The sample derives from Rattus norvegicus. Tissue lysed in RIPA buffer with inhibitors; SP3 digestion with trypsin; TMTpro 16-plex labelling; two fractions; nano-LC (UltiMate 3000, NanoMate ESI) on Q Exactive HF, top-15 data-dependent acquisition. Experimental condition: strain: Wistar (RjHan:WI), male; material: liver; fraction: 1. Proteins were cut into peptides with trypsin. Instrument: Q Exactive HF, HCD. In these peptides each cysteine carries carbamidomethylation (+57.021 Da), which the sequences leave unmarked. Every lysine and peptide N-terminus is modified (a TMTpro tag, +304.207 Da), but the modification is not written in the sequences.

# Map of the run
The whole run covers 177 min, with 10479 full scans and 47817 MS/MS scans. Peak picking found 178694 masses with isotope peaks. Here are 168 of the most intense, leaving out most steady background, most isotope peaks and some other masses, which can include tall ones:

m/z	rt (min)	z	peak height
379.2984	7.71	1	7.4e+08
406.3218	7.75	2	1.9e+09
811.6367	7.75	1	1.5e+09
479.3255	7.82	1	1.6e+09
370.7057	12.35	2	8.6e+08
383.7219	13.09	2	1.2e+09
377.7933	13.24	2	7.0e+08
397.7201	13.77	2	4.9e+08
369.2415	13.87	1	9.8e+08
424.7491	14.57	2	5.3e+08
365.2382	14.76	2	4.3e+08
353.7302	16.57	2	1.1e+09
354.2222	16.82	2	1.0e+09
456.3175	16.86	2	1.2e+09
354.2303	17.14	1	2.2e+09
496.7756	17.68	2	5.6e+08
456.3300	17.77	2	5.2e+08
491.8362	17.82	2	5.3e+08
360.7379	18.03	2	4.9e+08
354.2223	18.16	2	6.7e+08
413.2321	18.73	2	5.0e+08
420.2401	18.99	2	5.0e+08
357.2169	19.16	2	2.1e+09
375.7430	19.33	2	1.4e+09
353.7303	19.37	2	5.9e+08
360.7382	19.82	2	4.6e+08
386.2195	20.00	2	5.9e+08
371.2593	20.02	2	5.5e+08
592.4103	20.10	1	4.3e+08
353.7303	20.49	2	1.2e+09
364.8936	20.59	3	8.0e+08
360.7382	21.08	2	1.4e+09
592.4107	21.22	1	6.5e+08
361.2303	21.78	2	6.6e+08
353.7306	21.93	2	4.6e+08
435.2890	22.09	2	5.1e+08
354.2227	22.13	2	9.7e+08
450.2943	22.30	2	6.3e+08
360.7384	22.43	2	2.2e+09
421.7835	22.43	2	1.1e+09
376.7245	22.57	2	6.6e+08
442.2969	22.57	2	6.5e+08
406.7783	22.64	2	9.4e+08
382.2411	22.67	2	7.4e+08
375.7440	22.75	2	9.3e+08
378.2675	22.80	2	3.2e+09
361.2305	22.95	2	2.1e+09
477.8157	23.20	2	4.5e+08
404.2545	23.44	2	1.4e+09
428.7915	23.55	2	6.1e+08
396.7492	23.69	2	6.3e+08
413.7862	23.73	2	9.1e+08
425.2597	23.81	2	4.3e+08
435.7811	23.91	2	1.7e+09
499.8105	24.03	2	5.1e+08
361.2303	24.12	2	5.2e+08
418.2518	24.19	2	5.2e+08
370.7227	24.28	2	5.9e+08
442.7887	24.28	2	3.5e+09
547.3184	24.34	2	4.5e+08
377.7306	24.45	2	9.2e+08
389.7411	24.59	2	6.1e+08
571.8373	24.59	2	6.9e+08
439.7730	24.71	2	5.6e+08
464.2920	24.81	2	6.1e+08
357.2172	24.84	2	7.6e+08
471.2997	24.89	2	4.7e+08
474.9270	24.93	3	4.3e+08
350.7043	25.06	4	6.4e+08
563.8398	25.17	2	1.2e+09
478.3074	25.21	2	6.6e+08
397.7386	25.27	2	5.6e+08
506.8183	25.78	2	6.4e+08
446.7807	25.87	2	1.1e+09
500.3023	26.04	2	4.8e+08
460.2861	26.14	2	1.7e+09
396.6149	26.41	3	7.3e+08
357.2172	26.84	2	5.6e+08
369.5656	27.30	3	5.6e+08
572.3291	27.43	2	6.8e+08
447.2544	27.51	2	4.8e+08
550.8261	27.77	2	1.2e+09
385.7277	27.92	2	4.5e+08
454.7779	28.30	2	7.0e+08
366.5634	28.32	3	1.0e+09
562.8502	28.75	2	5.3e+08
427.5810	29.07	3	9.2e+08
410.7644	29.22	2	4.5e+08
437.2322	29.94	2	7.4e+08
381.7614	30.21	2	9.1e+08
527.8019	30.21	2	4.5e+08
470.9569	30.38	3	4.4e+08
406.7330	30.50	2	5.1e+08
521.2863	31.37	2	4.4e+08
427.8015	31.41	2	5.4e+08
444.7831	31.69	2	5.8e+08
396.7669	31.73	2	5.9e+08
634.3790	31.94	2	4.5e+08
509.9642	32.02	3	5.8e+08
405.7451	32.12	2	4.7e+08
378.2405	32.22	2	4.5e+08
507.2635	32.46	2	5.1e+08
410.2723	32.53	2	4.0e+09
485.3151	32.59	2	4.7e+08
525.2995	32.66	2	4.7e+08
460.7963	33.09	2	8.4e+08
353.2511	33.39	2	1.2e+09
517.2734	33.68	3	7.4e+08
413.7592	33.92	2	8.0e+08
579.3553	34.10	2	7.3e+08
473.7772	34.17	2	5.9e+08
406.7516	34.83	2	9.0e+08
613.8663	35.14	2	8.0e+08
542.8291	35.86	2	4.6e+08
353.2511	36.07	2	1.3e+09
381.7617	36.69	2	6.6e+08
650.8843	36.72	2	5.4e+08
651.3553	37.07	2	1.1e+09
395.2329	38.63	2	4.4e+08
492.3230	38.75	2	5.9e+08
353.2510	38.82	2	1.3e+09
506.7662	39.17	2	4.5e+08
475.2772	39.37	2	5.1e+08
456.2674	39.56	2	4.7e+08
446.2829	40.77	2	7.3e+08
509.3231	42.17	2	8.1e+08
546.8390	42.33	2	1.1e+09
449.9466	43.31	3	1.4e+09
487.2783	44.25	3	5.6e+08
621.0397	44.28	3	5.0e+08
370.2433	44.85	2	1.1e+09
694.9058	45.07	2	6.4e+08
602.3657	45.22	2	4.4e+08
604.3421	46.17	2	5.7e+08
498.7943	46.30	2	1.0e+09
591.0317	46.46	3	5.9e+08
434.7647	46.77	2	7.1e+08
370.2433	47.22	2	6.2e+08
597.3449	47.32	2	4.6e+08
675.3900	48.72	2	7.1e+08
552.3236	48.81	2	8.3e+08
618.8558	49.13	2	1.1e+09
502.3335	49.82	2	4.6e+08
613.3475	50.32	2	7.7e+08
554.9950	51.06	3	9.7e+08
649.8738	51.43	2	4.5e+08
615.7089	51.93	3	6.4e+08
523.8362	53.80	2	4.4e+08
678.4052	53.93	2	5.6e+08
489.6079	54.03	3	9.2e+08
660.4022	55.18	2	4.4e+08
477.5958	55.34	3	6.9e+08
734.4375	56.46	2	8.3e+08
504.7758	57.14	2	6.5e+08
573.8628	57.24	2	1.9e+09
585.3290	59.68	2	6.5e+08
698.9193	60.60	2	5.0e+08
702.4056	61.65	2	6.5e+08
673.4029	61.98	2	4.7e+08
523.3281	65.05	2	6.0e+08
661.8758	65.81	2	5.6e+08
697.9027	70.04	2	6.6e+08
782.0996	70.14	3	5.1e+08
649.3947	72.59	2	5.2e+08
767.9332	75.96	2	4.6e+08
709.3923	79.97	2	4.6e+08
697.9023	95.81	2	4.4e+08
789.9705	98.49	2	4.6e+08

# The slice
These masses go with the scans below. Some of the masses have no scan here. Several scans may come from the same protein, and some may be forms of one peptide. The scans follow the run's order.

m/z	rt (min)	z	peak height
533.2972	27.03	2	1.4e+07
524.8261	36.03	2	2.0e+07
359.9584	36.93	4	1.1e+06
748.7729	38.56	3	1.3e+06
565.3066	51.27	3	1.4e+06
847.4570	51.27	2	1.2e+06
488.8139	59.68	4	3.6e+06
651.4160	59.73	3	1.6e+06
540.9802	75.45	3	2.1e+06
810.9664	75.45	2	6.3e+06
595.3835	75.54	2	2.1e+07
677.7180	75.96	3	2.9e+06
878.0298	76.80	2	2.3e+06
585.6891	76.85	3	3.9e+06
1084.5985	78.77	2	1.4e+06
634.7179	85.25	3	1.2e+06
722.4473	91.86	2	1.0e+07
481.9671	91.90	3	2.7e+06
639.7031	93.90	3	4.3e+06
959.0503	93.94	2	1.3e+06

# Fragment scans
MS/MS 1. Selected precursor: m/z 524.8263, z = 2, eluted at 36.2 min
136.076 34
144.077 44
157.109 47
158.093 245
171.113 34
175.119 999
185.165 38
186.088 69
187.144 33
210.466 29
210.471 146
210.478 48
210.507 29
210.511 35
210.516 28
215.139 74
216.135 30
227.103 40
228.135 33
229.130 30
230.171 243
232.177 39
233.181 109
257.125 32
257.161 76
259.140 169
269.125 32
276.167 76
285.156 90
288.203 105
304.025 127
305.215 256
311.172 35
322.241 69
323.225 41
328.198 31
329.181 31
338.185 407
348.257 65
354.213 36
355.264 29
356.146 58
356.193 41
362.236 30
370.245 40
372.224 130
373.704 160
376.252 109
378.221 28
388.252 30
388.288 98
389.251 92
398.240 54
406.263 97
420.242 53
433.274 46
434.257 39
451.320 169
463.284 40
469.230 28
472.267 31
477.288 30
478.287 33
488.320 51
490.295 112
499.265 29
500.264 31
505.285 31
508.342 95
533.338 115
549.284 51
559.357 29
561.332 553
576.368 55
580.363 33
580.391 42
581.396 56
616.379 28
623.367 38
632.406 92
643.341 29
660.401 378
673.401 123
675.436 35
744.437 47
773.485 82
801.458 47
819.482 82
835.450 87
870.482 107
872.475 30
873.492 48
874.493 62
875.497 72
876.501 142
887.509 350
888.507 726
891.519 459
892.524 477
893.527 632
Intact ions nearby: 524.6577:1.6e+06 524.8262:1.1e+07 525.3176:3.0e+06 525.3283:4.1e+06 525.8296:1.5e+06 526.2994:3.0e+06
Assigned peaks:
157.109	y1-H2O
158.093	y1-NH3
175.119	y1
186.088	GGA internal
228.135	GAV internal
259.140	y2-NH3
276.167	y2
285.156	GGAV internal
305.215	tag ion
328.198	y7-H2O²⁺
348.257	a1
372.224	y3-NH3
376.252	b1
389.251	y3
433.274	b2
488.320	y4
490.295	b3
533.338	a4
559.357	y5
561.332	b4
616.379	y6
632.406	a5
660.401	b5
673.401	y7
773.485	b6
What it could be:
1. AGGAVLTR, probability 99%
From: All-trans-retinol 13,14-reductase (Retsat, Q8VHE9)

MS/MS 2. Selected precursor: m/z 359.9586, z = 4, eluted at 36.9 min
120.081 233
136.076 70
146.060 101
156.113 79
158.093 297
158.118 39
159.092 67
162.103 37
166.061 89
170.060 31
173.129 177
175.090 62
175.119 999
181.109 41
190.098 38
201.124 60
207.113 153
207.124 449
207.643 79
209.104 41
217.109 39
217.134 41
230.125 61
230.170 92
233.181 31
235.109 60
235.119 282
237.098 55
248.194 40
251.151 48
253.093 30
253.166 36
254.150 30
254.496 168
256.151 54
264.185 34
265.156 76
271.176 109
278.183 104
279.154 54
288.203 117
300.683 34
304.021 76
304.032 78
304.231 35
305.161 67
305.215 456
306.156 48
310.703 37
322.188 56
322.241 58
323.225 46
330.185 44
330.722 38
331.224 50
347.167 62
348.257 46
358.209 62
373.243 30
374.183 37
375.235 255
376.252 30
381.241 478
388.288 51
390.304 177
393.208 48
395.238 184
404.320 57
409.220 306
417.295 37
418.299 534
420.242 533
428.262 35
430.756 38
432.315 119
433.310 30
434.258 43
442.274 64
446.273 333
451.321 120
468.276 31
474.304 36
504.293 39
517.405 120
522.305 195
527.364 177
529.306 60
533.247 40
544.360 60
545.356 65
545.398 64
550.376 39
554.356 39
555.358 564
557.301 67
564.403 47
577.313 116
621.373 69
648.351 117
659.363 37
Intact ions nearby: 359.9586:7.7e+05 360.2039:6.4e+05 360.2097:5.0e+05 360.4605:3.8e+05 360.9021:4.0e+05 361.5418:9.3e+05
Assigned peaks:
158.093	y1-NH3
175.119	y1
271.176	y2-NH3
278.183	b2²⁺
288.203	y2
305.215	tag ion
306.156	PHA internal
358.209	y3-NH3
375.235	y3
390.304	a1
393.208	y7²⁺
395.238	b4²⁺
418.299	b1
428.262	y4-H2O
430.756	b5²⁺
446.273	y4
527.364	a2
555.358	b2
577.313	y5
648.351	y6
What it could be:
1. LHPHAMASLR, probability 99%
From: All-trans-retinol 13,14-reductase (Retsat, Q8VHE9)

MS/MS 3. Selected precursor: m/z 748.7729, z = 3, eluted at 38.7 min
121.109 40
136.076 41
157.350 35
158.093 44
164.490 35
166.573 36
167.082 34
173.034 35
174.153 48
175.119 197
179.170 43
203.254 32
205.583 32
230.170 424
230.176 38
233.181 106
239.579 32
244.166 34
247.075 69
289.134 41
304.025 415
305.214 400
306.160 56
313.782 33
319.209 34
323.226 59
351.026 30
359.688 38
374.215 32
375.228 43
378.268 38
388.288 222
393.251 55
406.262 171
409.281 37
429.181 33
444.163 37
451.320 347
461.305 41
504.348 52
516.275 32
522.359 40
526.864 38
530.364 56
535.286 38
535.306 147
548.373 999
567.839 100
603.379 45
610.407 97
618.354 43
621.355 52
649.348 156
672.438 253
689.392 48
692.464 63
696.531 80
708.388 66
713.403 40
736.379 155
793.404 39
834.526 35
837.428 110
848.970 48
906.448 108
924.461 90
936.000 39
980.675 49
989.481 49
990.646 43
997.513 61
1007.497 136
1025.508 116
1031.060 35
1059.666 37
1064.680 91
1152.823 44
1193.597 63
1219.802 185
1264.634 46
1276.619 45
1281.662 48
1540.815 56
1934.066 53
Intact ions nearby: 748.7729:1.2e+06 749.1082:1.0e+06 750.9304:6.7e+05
Assigned peaks:
305.214	tag ion
378.268	a1
406.262	b1
451.320	y1
504.348	AK internal
530.364	y2-H2O
535.306	b2
548.373	y2
610.407	y6²⁺
621.355	a3
649.348	b3
672.438	PAAK internal
708.388	a4
736.379	b4
837.428	b5
848.970	b11²⁺
906.448	b6-H2O
924.461	b6
980.675	y3
997.513	a7
1007.497	b7-H2O
1025.508	b7
1193.597	b9
1219.802	y6
1264.634	b10
What it could be:
1. TENSTSTPAAKPK, probability 99%
From: Histone H1.0 (H1-0, P43278)

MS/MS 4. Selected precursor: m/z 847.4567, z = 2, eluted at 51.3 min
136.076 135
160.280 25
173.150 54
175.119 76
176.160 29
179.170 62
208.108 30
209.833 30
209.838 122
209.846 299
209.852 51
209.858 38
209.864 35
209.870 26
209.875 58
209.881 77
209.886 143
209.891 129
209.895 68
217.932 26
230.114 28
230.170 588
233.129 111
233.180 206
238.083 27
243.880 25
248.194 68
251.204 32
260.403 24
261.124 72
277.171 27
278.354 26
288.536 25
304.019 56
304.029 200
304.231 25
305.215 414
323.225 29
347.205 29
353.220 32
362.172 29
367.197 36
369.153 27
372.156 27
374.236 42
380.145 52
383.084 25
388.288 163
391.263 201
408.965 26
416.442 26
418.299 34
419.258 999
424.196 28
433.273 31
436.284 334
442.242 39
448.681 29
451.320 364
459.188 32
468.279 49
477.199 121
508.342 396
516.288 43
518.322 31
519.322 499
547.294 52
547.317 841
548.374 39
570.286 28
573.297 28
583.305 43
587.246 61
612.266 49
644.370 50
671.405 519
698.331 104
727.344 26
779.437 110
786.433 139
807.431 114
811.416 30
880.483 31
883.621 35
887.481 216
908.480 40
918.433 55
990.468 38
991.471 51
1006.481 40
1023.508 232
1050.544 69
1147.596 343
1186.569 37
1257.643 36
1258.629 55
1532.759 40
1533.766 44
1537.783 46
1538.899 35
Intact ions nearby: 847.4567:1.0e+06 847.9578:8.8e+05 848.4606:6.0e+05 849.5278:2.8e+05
Assigned peaks:
136.076	Y immonium
233.129	PY-CO internal
261.124	PY internal
305.215	tag ion
362.172	PYT internal
380.145	YTD internal
391.263	a1
419.258	b1
451.320	y1
477.199	PYTD internal
508.342	y2
519.322	a2
547.317	b2
644.370	b3
671.405	y3
779.437	a4
786.433	y4
807.431	b4
880.483	a5
887.481	y5
908.480	b5
1006.481	b6-NH3
1023.508	b6
1050.544	y6
1147.596	y7
1186.569	b7
1257.643	y8-H2O
1258.629	y8-NH3
What it could be:
1. NQPYTDYGK, probability 99%
From: Carboxypeptidase Q (Cpq, Q6IRK9)

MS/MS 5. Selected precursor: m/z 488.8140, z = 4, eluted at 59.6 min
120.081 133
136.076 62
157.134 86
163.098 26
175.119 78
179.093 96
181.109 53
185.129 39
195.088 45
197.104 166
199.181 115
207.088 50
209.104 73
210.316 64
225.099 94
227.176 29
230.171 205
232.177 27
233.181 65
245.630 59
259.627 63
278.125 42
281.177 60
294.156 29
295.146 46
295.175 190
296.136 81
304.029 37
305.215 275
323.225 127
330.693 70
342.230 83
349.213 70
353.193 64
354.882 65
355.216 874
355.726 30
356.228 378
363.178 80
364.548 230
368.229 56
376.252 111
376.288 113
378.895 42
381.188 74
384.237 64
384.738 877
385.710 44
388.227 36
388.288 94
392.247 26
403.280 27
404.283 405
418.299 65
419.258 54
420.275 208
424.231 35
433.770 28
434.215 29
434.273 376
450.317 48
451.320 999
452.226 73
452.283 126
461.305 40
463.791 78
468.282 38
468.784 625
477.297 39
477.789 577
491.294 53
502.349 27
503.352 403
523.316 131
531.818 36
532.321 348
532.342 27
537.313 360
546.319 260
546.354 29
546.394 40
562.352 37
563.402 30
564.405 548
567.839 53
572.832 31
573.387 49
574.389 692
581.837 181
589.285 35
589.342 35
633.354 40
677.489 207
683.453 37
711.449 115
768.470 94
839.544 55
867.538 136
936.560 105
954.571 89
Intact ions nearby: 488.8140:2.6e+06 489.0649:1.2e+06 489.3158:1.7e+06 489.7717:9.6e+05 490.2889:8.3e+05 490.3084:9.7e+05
Assigned peaks:
157.134	AI-CO internal
181.109	AH-CO internal
185.129	AI internal
195.088	HG internal
197.104	SH-CO internal
199.181	IL-CO internal
207.088	SH-H2O internal
209.104	AH internal
225.099	SH internal
227.176	IL internal
278.125	SHA-H2O internal
294.156	HGV internal
296.136	SHA internal
305.215	tag ion
356.228	b4²⁺
364.548	b8³⁺
376.288	a1
381.188	HGVS internal
384.738	b5²⁺
388.227	b9³⁺
404.283	b1
434.273	b6²⁺
451.320	y1
468.784	b7-H2O²⁺
477.789	b7²⁺
503.352	b2
537.313	b8-H2O²⁺
546.319	b8²⁺
546.394	a3
564.405	y2
572.832	b9-H2O²⁺
574.389	b3
581.837	b9²⁺
677.489	y3
683.453	a4
711.449	b4
768.470	b5
839.544	a6
867.538	b6
936.560	b7-H2O
954.571	b7
What it could be:
1. VVAHGVSHAILLK, probability 99%
From: All-trans-retinol 13,14-reductase (Retsat, Q8VHE9)

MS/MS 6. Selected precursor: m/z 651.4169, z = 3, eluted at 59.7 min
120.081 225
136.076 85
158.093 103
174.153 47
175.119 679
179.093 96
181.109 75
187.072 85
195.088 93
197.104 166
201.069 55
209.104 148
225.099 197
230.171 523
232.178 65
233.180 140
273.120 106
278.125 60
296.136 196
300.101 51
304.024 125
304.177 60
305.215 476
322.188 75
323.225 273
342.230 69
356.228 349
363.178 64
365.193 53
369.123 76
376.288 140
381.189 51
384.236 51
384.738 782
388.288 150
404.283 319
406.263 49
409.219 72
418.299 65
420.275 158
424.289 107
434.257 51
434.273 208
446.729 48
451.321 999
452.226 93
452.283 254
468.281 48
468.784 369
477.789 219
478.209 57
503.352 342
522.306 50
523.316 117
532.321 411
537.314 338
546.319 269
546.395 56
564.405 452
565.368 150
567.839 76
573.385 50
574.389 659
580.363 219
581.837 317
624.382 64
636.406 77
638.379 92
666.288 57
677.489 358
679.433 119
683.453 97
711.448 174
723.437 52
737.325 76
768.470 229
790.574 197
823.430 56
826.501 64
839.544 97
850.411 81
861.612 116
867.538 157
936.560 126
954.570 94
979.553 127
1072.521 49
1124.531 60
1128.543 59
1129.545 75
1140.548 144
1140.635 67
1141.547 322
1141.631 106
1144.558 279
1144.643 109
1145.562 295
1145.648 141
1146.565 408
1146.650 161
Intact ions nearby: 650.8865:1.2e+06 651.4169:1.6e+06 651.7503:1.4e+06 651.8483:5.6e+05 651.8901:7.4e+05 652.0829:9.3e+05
Same neutral mass as scan 5, at another charge and at about the same time. Recurring here: that scan's b6²⁺, b7, b7²⁺, b8²⁺, b9²⁺, y1, y2 and y3.
Assigned peaks:
181.109	AH-CO internal
195.088	HG internal
197.104	SH-CO internal
209.104	AH internal
225.099	SH internal
278.125	SHA-H2O internal
296.136	SHA internal
305.215	tag ion
322.188	HAI internal
356.228	b4²⁺
365.193	VAHG internal
376.288	a1
381.189	HGVS internal
384.738	b5²⁺
404.283	b1
409.219	SHAI internal
434.273	b6²⁺
451.321	y1
468.784	b7-H2O²⁺
477.789	b7²⁺
503.352	b2
537.314	b8-H2O²⁺
546.319	b8²⁺
546.395	a3
564.405	y2
574.389	b3
581.837	b9²⁺
638.379	b10²⁺
677.489	y3
683.453	a4
711.448	b4
768.470	b5
790.574	y4
839.544	a6
861.612	y5
867.538	b6
936.560	b7-H2O
954.570	b7
What it could be:
1. VVAHGVSHAILLK, probability 99%
From: All-trans-retinol 13,14-reductase (Retsat, Q8VHE9)

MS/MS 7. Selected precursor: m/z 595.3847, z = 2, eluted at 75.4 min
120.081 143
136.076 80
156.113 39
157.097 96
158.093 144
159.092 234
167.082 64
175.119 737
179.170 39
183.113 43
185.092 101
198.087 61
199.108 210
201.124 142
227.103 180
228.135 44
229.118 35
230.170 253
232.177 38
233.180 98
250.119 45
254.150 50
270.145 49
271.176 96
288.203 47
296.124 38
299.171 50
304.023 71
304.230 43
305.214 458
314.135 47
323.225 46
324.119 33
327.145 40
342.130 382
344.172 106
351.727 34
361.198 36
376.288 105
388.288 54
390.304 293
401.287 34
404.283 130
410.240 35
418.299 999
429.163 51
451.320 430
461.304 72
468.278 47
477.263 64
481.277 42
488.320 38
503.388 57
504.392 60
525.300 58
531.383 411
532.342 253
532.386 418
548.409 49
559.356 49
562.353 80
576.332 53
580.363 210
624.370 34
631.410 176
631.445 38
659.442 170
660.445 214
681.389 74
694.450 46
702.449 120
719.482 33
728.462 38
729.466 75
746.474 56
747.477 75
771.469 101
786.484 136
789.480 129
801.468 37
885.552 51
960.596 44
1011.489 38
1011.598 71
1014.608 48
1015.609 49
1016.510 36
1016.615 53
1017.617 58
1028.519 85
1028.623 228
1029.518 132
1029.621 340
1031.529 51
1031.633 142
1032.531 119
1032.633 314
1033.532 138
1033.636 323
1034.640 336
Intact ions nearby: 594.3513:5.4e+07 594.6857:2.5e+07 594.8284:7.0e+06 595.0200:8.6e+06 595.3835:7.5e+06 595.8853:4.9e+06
Assigned peaks:
158.093	y1-NH3
175.119	y1
271.176	y2-NH3
288.203	y2
305.214	tag ion
376.288	a1
401.287	y3
404.283	b1
461.304	b2
488.320	y4
532.342	b3
559.356	y5
631.410	b4
702.449	b5
729.466	y7
771.469	b6-H2O
786.484	y8
789.480	b6
What it could be:
1. VGAVASLIR, probability 99%
From: Carboxypeptidase Q (Cpq, Q6IRK9)

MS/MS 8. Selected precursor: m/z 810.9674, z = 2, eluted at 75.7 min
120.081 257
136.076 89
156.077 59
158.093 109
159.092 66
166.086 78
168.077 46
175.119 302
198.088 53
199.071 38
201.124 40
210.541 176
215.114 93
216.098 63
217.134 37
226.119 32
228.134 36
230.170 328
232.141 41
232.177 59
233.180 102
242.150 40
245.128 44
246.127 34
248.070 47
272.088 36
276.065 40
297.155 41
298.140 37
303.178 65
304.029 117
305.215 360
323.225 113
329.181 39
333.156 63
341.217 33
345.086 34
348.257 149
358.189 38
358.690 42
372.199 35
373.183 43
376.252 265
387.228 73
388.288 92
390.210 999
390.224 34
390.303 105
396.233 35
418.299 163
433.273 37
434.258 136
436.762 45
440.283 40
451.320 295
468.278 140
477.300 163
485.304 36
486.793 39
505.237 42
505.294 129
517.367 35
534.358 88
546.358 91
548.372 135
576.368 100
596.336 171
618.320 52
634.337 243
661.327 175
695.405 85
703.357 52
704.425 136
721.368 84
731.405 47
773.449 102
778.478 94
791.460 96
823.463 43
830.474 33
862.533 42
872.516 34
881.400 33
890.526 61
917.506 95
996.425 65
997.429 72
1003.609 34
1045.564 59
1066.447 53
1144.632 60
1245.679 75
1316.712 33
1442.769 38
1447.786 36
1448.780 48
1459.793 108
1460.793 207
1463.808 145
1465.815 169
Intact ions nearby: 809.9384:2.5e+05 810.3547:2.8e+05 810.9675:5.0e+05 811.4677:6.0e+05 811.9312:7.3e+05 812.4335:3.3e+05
Assigned peaks:
158.093	y1-NH3
175.119	y1
198.088	SAG-H2O internal
215.114	y2-NH3
216.098	SAG internal
232.141	y2
303.178	y3
305.215	tag ion
329.181	TVQ internal
348.257	a1
372.199	y4-H2O
373.183	y4-NH3
376.252	b1
390.210	y4
477.300	b2
505.237	y5
548.372	a3
576.368	b3
618.320	y6
704.425	b4
731.405	y7
773.449	b5-H2O
791.460	b5
830.474	y8
862.533	a6
872.516	b6-H2O
890.526	b6
917.506	y9
1003.609	b7
1045.564	y10
1144.632	y11
1245.679	y12
What it could be:
1. ATVQSVLLDSAGR, probability 99%
From: All-trans-retinol 13,14-reductase (Retsat, Q8VHE9)

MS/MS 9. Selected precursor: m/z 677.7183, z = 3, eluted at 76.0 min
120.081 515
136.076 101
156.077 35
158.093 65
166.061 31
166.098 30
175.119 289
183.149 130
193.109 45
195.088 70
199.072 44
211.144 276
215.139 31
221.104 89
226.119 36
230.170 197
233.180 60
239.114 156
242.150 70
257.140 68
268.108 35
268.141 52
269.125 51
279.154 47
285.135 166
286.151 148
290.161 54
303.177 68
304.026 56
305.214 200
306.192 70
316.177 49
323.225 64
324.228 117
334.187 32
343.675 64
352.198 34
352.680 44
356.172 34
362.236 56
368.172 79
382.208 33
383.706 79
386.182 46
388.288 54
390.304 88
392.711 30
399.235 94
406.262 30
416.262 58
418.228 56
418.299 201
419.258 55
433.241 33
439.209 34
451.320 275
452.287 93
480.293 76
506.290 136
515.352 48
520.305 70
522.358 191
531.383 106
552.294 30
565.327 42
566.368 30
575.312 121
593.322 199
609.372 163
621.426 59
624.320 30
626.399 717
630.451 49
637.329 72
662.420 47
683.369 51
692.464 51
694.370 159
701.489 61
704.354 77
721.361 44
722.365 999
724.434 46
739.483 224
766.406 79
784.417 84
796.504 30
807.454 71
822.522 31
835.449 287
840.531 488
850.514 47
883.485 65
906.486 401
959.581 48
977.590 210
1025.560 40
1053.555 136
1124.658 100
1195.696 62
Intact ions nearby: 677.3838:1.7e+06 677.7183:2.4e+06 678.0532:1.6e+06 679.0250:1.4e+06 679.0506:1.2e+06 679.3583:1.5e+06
Assigned peaks:
120.081	F immonium
158.093	y1-NH3
175.119	y1
183.149	IP-CO internal
211.144	IP internal
215.139	TI internal
221.104	HT-H2O internal
239.114	HT internal
242.150	IQ internal
257.140	FH-CO internal
285.135	FH internal
286.151	y2-NH3
303.177	y2
305.214	tag ion
324.228	IPL internal
334.187	HTI-H2O internal
352.198	HTI internal
356.172	AFH internal
362.236	b1
368.172	FHT-H2O internal
386.182	FHT internal
399.235	y3-NH3
416.262	y3
419.258	b2
452.287	PLIQ internal
480.293	y8-H2O²⁺
506.290	b3
565.327	a4
575.312	b4-H2O
593.322	b4
609.372	y5-NH3
626.399	y5
637.329	b10-H2O²⁺
694.370	a5
704.354	b5-H2O
722.365	b5
739.483	y6
807.454	a6
822.522	y7-H2O
835.449	b6
840.531	y7
906.486	b7
959.581	y8-H2O
977.590	y8
1025.560	a8
1053.555	b8
1124.658	y9
1195.696	y10
What it could be:
1. GGSSEIAFHTIPLIQR isolated at M+1, probability 99%
From: a variant or close relative of All-trans-retinol 13,14-reductase (Retsat, Q8VHE9)

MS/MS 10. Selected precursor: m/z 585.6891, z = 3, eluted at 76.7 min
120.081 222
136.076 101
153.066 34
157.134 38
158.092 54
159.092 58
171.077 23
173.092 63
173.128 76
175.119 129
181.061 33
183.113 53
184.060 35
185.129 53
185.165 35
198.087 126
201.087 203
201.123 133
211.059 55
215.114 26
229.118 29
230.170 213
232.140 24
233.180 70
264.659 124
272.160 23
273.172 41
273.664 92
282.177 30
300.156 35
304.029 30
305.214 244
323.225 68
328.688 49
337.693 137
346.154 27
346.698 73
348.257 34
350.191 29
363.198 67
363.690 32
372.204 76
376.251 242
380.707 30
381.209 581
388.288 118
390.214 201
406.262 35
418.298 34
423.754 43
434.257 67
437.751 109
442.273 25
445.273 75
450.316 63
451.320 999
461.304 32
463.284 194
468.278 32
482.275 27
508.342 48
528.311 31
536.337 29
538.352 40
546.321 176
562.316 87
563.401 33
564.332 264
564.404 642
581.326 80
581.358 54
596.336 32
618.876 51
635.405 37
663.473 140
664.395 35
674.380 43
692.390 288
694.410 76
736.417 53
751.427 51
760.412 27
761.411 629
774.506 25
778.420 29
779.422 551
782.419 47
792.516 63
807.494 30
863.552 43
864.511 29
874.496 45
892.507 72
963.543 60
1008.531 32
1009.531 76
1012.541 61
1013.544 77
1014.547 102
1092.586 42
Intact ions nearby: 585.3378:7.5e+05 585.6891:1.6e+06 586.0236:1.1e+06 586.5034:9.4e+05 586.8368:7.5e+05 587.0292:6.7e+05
Assigned peaks:
157.134	LA-CO internal
173.092	AE-CO internal
173.128	SL-CO internal
183.113	SL-H2O internal
185.129	LA internal
201.087	AE internal
201.123	SL internal
229.118	EV internal
272.160	SLA internal
300.156	AEV internal
305.214	tag ion
348.257	a1
376.251	b1
445.273	b2-H2O
451.320	y1
463.284	b2
536.337	a3
546.321	b3-H2O
564.332	b3
564.404	y2
663.473	y3
664.395	a4
674.380	b4-H2O
692.390	b4
751.427	a5
761.411	b5-H2O
774.506	y4-H2O
779.422	b5
792.516	y4
863.552	y5
864.511	a6
874.496	b6-H2O
892.507	b6
963.543	b7
1092.586	b8
What it could be:
1. ASTQSLAEVLK, probability 99%
From: All-trans-retinol 13,14-reductase (Retsat, Q8VHE9)

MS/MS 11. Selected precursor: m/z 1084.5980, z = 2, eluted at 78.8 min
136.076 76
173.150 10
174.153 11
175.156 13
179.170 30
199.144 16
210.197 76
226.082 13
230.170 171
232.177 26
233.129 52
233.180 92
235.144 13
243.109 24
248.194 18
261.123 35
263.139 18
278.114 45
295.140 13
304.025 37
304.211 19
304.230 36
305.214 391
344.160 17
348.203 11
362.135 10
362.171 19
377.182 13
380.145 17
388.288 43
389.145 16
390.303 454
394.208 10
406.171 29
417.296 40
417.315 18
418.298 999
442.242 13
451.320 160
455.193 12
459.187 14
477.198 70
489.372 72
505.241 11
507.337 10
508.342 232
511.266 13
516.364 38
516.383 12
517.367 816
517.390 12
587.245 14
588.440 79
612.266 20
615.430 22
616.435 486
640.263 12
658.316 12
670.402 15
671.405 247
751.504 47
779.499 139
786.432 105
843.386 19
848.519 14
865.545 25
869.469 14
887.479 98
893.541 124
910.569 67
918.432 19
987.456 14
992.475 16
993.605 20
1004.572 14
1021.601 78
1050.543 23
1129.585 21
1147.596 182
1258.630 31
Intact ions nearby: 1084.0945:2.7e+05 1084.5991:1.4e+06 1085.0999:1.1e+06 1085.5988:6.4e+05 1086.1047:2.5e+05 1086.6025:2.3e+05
Relative to scan 4, the neutral mass is about 474.28 Da heavier. Shared peaks include that scan's y1, y2, y3, y4, y5, y6 and y7. Moved by the same mass: scan 4's b1 to 893.541 (b5 here), b2 to 1021.601 (b6 here).
Assigned peaks:
136.076	Y immonium
199.144	VV internal
233.129	PY-CO internal
235.144	VY-CO internal
243.109	NQ internal
261.123	PY internal
263.139	VY internal
278.114	YN internal
305.214	tag ion
344.160	PYT-H2O internal
362.135	YTD-H2O internal
362.171	PYT internal
377.182	VYN internal
380.145	YTD internal
390.303	a1
406.171	YNQ internal
418.298	b1
451.320	y1
477.198	PYTD internal
489.372	a2
505.241	VYNQ internal
508.342	y2
517.367	b2
588.440	a3
616.435	b3
640.263	PYTDY internal
671.405	y3
751.504	a4
779.499	b4
786.432	y4
865.545	a5
869.469	y5-H2O
887.479	y5
893.541	b5
993.605	a6
1004.572	b6-NH3
1021.601	b6
1050.543	y6
1129.585	y7-H2O
1147.596	y7
1258.630	y8-NH3
What it could be:
1. IVVYNQPYTDYGK, probability 99%
From: Carboxypeptidase Q (Cpq, Q6IRK9)

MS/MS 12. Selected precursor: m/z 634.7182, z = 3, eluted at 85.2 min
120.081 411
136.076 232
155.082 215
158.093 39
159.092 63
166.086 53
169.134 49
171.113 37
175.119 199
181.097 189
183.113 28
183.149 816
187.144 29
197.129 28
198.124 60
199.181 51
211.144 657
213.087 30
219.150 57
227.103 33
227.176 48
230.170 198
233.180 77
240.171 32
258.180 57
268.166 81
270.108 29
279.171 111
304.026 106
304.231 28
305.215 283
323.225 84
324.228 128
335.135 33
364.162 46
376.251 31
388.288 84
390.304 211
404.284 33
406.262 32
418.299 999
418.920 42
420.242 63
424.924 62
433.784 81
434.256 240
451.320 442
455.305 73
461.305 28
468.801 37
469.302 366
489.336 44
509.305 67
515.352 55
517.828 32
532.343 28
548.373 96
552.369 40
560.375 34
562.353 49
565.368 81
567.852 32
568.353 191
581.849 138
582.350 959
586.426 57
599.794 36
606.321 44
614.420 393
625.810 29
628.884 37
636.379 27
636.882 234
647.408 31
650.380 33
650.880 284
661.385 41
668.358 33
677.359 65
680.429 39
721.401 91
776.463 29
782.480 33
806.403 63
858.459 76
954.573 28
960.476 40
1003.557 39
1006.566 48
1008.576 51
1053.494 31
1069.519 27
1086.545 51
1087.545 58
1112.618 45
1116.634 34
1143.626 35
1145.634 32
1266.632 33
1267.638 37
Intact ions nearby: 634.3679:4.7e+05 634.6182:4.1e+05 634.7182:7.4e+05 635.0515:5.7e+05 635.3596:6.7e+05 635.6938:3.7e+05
Assigned peaks:
120.081	F immonium
166.086	y1
279.171	y2
305.215	tag ion
324.228	IPL internal
364.162	PEH internal
406.262	a1
433.784	b2²⁺
434.256	b1
469.302	b3²⁺
517.828	b4²⁺
582.350	b5²⁺
650.880	b6²⁺
What it could be:
1. EKAPEHIPLLF, probability 99%
From: All-trans-retinol 13,14-reductase (Retsat, Q8VHE9)

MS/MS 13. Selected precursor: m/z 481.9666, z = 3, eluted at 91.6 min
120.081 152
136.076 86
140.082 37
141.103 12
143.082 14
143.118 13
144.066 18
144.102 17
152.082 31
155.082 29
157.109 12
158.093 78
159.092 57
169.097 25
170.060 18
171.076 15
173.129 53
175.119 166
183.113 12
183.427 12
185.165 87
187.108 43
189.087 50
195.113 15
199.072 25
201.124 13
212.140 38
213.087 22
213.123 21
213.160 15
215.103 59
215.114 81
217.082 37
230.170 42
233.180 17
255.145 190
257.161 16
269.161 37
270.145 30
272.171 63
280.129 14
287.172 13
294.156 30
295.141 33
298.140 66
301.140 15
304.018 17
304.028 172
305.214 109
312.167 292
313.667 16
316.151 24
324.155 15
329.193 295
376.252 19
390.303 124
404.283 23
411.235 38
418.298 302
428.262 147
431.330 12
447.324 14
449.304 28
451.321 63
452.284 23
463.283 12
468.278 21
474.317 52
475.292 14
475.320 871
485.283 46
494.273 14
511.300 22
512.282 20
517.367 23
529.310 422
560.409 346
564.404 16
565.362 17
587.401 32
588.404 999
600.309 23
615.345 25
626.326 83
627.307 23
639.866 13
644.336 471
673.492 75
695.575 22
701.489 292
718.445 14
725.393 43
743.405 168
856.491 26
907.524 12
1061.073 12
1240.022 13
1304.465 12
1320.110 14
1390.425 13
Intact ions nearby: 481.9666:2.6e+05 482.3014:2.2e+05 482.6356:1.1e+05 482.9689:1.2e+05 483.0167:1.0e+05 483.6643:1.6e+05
Assigned peaks:
155.082	GP internal
157.109	y1-H2O
158.093	y1-NH3
173.129	TV-CO internal
175.119	y1
183.113	TV-H2O internal
185.165	LV-CO internal
187.108	VD-CO internal
189.087	DT-CO internal
199.072	DT-H2O internal
201.124	TV internal
213.160	LV internal
215.103	VD internal
217.082	DT internal
255.145	y2-NH3
272.171	y2
298.140	VDT-H2O internal
305.214	tag ion
312.167	y3-NH3
313.667	y6-H2O²⁺
316.151	VDT internal
329.193	y3
390.303	a1
411.235	y4-NH3
418.298	b1
428.262	y4
447.324	a2
475.320	b2
511.300	y5-H2O
512.282	y5-NH3
529.310	y5
560.409	a3
588.404	b3
626.326	y6-H2O
627.307	y6-NH3
644.336	y6
673.492	a4
701.489	b4
725.393	y7-H2O
743.405	y7
856.491	y8
What it could be:
1. LGLLVDTVGPR, probability 99%
From: Carboxypeptidase Q (Cpq, Q6IRK9)

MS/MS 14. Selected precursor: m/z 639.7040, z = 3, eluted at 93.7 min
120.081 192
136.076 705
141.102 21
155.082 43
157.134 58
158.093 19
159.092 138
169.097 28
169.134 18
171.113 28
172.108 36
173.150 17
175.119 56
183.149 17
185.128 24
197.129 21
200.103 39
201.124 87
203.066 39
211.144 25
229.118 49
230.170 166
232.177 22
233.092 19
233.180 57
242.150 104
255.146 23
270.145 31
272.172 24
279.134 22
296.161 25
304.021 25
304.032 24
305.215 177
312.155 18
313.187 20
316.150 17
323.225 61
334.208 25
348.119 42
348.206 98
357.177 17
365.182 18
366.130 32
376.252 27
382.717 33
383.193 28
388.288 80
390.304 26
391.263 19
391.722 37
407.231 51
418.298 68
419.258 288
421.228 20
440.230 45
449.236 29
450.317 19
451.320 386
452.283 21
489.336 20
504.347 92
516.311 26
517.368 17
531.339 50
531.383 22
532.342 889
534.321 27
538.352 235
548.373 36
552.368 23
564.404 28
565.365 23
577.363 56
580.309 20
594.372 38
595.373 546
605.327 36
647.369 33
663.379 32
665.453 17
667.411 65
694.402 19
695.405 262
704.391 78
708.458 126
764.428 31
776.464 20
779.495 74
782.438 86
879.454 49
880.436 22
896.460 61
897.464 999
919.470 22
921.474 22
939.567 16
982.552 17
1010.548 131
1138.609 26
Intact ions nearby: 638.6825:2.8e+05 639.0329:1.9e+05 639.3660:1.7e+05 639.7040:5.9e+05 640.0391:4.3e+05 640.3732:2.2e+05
Assigned peaks:
136.076	Y immonium
157.134	AL-CO internal
171.113	LG internal
172.108	QA-CO internal
185.128	AL internal
200.103	QA internal
201.124	DL-CO internal
203.066	SD internal
229.118	DL internal
242.150	LQ internal
305.215	tag ion
313.187	LQA internal
316.150	SDL internal
348.119	YSD-H2O internal
357.177	DLQ internal
366.130	YSD internal
391.263	a1
419.258	b1
451.320	y1
504.347	a2
532.342	b2
538.352	y2
577.363	y3-H2O
595.373	y3
667.411	a3
695.405	b3
708.458	y4
764.428	b4-H2O
779.495	y5
782.438	b4
879.454	b5-H2O
880.436	b5-NH3
897.464	b5
982.552	a6
1010.548	b6
1138.609	b7
What it could be:
1. NLYSDLQALGSK, probability 99%
From: All-trans-retinol 13,14-reductase (Retsat, Q8VHE9)

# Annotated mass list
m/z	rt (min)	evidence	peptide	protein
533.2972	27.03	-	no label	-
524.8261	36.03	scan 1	AGGAVLTR	Retsat
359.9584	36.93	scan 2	LHPHAMASLR	Retsat
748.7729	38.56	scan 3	TENSTSTPAAKPK	H1-0
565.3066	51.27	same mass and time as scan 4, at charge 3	NQPYTDYGK	Cpq
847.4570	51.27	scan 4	NQPYTDYGK	Cpq
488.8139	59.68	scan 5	VVAHGVSHAILLK	Retsat
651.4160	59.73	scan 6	VVAHGVSHAILLK	Retsat
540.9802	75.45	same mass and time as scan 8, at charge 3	ATVQSVLLDSAGR	Retsat
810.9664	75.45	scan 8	ATVQSVLLDSAGR	Retsat
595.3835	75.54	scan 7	VGAVASLIR	Cpq
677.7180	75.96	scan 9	GGSSEIAFHTIPLIQR isolated at M+1	a variant or close relative of Retsat
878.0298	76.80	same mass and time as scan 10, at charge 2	ASTQSLAEVLK	Retsat
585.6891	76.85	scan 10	ASTQSLAEVLK	Retsat
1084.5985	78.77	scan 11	IVVYNQPYTDYGK	Cpq
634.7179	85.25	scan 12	EKAPEHIPLLF	Retsat
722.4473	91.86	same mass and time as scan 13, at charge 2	LGLLVDTVGPR	Cpq
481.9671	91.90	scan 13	LGLLVDTVGPR	Cpq
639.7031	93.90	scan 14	NLYSDLQALGSK	Retsat
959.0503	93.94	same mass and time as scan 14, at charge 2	NLYSDLQALGSK	Retsat

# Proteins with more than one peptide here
- Scans 1, 2, 5, 6, 8, 9, 10, 12 and 14: 8 peptides of All-trans-retinol 13,14-reductase (Retsat, Q8VHE9) or of its close relatives.
- Scans 4, 7, 11 and 13: 4 peptides of Carboxypeptidase Q (Cpq, Q6IRK9). These scans cover residues 67-77, 170-182 and 197-205 of its 472 residues.